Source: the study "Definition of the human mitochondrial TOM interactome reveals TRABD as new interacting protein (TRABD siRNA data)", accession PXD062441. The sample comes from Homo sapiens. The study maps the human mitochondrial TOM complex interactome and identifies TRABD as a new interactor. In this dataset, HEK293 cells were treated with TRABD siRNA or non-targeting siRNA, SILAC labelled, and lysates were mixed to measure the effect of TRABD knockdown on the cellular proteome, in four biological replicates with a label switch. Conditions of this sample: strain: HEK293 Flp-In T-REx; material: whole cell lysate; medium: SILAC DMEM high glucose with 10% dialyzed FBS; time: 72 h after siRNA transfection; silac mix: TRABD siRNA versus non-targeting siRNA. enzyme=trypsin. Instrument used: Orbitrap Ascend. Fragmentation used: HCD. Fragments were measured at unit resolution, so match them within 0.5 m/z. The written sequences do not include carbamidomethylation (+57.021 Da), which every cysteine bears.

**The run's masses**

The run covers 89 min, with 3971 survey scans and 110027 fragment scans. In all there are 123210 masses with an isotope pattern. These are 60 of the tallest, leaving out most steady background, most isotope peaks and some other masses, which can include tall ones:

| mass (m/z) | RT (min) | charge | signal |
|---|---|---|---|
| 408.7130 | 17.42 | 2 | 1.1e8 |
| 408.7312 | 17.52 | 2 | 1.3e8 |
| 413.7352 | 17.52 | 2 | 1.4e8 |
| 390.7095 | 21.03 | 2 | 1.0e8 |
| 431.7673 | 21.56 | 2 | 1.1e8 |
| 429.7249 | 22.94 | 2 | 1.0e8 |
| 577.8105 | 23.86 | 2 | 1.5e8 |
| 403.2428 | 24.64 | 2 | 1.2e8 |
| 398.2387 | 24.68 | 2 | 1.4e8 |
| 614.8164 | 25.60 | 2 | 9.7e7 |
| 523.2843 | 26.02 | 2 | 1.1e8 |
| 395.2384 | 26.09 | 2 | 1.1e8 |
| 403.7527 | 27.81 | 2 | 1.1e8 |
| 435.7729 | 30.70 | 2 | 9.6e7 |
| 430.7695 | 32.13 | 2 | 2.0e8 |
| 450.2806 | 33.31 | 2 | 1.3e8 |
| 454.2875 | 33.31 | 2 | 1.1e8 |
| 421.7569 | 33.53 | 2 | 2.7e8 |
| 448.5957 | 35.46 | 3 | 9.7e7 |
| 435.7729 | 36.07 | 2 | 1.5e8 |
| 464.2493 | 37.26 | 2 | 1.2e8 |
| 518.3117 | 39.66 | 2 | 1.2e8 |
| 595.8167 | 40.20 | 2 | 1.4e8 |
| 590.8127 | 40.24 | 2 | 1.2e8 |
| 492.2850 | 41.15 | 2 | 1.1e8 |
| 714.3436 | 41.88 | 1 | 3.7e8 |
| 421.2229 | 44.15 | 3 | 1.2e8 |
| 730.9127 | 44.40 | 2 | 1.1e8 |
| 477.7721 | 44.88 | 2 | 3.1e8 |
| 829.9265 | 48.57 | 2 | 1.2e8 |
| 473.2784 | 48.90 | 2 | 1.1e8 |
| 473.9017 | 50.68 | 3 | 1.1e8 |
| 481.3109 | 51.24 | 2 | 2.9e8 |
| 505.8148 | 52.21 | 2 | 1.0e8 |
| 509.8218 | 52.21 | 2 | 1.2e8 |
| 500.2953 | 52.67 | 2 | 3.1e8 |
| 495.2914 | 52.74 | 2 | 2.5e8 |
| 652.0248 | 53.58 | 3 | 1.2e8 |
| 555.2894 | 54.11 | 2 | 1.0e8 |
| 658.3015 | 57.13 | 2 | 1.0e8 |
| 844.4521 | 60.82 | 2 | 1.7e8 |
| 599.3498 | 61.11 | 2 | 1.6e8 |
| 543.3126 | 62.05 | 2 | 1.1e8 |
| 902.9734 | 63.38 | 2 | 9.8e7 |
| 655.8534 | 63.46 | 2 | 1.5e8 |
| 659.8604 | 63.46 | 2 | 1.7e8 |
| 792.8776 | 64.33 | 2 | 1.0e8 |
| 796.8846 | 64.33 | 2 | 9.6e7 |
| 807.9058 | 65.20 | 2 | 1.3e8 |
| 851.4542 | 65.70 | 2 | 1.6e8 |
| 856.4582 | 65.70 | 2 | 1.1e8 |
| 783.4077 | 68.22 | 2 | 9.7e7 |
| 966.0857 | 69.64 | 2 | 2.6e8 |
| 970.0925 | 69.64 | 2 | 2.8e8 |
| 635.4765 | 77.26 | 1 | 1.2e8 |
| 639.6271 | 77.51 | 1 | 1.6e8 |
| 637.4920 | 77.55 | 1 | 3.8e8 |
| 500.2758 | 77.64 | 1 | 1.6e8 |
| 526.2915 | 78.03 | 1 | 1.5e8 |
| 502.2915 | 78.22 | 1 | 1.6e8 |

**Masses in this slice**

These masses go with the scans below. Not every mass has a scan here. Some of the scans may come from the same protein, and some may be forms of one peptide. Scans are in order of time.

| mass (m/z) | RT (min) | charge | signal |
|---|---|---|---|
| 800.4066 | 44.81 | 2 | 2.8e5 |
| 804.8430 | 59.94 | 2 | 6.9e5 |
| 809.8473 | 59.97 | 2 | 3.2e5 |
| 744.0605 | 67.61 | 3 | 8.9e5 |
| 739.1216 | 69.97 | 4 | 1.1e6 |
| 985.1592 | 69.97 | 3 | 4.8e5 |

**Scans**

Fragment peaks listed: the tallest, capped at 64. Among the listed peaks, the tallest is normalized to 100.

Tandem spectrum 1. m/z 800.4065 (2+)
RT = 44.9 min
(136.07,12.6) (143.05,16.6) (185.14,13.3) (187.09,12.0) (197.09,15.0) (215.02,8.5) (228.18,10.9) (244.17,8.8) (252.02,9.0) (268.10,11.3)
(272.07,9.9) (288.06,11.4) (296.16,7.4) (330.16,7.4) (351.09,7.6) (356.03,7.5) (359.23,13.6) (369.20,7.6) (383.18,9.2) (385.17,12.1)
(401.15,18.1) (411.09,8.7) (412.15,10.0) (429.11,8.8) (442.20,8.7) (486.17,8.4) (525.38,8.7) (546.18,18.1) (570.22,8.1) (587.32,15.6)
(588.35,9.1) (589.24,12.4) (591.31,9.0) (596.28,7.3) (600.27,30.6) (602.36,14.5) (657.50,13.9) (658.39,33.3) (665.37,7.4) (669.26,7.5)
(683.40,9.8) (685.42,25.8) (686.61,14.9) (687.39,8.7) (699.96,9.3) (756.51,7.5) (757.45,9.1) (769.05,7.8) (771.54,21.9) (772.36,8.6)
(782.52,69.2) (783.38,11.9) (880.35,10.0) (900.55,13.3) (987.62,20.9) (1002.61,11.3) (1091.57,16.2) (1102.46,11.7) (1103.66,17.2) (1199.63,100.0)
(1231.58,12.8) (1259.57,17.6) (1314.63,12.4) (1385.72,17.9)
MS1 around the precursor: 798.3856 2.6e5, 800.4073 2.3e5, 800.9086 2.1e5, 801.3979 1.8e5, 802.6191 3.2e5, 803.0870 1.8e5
Match: LTADPDSEIATTSLR(+10.01)
Estimated confidence: 99%
Not ruled out: n/a
Protein: E3 SUMO-protein ligase PIAS1 (PIAS1, O75925) (or a close relative)
Identified fragments: 185.14 is y1; 187.09 is a2; 197.09 is b2-H2O; 215.02 is b2; 268.10 is b3-H2O; 383.18 is b4-H2O; 385.17 is y3; 401.15 is b4; 486.17 is y4; 587.32 is y5; 596.28 is b6-NH3; 600.27 is y11++; 658.39 is y6; 771.54 is y7; 772.36 is y7 isotope; 900.55 is y8; 987.62 is y9; 1102.46 is y10; 1199.63 is y11; 1314.63 is y12; 1385.72 is y13

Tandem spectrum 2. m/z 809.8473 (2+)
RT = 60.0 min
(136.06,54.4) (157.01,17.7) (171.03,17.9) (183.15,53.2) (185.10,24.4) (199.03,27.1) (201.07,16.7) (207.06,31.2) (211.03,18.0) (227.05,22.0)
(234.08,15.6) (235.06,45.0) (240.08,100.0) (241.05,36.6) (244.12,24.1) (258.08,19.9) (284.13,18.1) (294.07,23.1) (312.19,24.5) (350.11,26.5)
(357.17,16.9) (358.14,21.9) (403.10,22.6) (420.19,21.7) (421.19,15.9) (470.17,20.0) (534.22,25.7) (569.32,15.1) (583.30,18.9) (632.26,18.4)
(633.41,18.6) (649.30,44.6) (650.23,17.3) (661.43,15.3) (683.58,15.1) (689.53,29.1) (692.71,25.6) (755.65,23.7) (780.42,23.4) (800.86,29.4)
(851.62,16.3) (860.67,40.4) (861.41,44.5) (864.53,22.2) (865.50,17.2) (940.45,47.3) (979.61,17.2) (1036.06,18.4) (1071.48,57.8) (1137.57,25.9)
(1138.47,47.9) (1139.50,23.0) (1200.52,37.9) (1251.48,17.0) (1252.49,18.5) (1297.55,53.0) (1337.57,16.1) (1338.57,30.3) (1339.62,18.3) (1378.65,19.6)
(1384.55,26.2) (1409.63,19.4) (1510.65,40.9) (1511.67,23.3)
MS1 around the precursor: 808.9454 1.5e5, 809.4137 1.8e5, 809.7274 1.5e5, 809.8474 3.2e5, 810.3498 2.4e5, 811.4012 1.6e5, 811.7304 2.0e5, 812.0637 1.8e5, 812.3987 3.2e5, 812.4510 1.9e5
Match: YASPEMCFVFSDR(+10.01)
Estimated confidence: 99%
Not ruled out: n/a
Protein: Adenylosuccinate lyase (ADSL, P30566)
Identified fragments: 185.10 is y1; 207.06 is a2; 235.06 is b2; 294.07 is a3; 534.22 is y4; 633.41 is y5; 649.30 is y10++; 692.71 is y11++; 780.42 is y6; 800.86 is precursor-H2O++; 940.45 is y7; 1071.48 is y8; 1200.52 is y9; 1297.55 is y10; 1384.55 is y11

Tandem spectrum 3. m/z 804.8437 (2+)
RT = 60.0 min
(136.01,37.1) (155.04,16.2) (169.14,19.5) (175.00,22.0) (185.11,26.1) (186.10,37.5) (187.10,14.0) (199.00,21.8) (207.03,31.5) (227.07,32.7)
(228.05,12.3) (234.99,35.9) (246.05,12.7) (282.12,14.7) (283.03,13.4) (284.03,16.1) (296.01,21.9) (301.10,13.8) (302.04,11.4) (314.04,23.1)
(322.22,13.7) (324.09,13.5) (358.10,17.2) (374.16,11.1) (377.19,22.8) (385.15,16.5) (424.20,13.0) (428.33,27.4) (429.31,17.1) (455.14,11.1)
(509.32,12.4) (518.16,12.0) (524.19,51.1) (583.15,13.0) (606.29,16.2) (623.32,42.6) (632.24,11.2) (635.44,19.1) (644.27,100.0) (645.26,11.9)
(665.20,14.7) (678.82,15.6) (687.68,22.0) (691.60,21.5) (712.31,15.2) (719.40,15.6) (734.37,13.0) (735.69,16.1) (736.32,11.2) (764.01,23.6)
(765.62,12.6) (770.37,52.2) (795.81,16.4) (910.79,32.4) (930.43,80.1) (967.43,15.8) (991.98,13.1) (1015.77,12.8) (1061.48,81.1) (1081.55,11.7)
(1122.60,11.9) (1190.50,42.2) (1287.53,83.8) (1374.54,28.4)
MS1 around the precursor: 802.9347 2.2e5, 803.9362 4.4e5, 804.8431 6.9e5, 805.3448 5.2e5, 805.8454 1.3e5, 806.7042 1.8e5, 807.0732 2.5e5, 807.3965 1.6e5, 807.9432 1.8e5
Compared with scan 2, the neutral mass is about 10.01 Da lighter. Recurring here: scan 2's b2. Shifted by that mass: that scan's y1 to 175.00, y4 to 524.19, y5 to 623.32, y6 to 770.37, y7 to 930.43.
Match: YASPEMCFVFSDR
Estimated confidence: 99%
Not ruled out: n/a
Protein: Adenylosuccinate lyase (ADSL, P30566)
Identified fragments: 175.00 is y1; 207.03 is a2; 234.99 is b2; 322.22 is b3; 377.19 is y3; 524.19 is y4; 606.29 is y5-NH3; 623.32 is y5; 644.27 is y10++; 687.68 is y11++; 770.37 is y6; 795.81 is precursor-H2O++; 930.43 is y7; 1061.48 is y8; 1190.50 is y9; 1287.53 is y10; 1374.54 is y11

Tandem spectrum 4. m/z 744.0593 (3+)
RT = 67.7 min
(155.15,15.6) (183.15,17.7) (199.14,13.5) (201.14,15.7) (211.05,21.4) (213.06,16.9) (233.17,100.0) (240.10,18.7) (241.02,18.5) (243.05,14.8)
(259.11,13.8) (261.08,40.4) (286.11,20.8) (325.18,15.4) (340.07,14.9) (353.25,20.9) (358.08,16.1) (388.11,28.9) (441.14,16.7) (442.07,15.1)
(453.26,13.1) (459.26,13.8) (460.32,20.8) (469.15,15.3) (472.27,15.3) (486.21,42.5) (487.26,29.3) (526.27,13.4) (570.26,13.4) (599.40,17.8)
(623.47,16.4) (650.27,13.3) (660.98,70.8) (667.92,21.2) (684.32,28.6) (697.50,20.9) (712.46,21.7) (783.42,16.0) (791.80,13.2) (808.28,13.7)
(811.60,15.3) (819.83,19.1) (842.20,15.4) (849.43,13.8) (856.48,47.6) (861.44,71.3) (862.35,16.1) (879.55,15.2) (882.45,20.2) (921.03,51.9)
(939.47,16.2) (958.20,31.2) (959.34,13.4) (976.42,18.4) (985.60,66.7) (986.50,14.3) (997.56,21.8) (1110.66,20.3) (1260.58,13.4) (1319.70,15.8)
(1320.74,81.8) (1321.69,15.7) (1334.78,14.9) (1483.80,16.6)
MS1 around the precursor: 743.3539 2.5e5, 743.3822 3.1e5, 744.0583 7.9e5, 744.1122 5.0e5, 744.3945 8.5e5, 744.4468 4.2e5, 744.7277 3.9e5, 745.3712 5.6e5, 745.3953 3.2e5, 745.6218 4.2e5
Match: FLEEEVYPLLK(+8.01)PYESVMK(+8.01)
Estimated confidence: 99%
Not ruled out: n/a
Protein: Adenylosuccinate lyase (ADSL, P30566)
Identified fragments: 155.15 is y1; 233.17 is a2; 243.05 is b2-H2O; 261.08 is b2; 286.11 is y2; 441.14 is y11+++; 472.27 is y4; 660.98 is y11++; 791.80 is y13++; 856.48 is y14++; 861.44 is y7; 862.35 is y7 isotope; 882.45 is a7; 921.03 is y15++; 985.60 is y16++; 997.56 is y8; 1110.66 is y9; 1320.74 is y11; 1321.69 is y11 isotope; 1483.80 is y12

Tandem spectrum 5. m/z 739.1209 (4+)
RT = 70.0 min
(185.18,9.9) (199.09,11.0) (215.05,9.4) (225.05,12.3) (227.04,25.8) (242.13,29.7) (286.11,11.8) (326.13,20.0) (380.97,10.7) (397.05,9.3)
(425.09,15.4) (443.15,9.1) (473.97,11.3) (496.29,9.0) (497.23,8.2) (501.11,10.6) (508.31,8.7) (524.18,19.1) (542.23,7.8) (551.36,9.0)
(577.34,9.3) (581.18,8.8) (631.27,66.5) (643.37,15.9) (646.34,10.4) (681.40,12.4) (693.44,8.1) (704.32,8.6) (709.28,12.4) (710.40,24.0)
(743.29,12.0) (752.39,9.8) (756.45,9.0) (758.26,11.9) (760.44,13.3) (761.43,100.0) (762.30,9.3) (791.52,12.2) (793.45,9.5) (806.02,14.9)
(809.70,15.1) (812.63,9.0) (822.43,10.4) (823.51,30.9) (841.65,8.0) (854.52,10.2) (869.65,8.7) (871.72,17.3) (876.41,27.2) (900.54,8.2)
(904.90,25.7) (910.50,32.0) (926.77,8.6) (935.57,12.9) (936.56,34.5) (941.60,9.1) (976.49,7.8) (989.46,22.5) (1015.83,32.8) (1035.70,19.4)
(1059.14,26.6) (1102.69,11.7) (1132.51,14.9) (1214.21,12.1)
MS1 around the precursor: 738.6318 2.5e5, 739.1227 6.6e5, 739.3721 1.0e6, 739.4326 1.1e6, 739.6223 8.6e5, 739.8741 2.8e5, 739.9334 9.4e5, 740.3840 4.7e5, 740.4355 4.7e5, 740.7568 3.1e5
Match: IQVDAYFSPIHSQLDHLLDPSSFTGR(+10.01)
Estimated confidence: 99%
Not ruled out: n/a
Protein: Adenylosuccinate lyase (ADSL, P30566)
Identified fragments: 185.18 is y1; 242.13 is y2 or b2; 326.13 is y3-NH3; 577.34 is y5; 646.34 is y6-H2O; 761.43 is y7; 762.30 is y7 isotope; 791.52 is b14-H2O++; 876.41 is y8; 904.90 is y24+++ or b24+++; 910.50 is y16++; 926.77 is b16++; 989.46 is y9; 1015.83 is y18++; 1059.14 is y19++; 1102.69 is y10; 1132.51 is y20++; 1214.21 is y21++

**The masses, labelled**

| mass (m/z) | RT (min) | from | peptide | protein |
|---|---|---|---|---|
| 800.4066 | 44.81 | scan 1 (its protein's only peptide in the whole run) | LTADPDSEIATTSLR(+10.01) | PIAS1 (or a close relative) (rests on one peptide) |
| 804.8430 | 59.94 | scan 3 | YASPEMCFVFSDR | ADSL |
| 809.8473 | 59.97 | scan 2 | YASPEMCFVFSDR(+10.01) | ADSL |
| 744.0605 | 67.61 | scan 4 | FLEEEVYPLLK(+8.01)PYESVMK(+8.01) | ADSL |
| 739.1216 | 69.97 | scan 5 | IQVDAYFSPIHSQLDHLLDPSSFTGR(+10.01) | ADSL |
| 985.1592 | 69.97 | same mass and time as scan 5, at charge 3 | IQVDAYFSPIHSQLDHLLDPSSFTGR(+10.01) | ADSL |

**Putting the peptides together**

- Scans 2, 3, 4 and 5: 3 peptides of Adenylosuccinate lyase (ADSL, P30566). These scans cover residues 21-33, 427-452 and 460-477 of its 484 residues.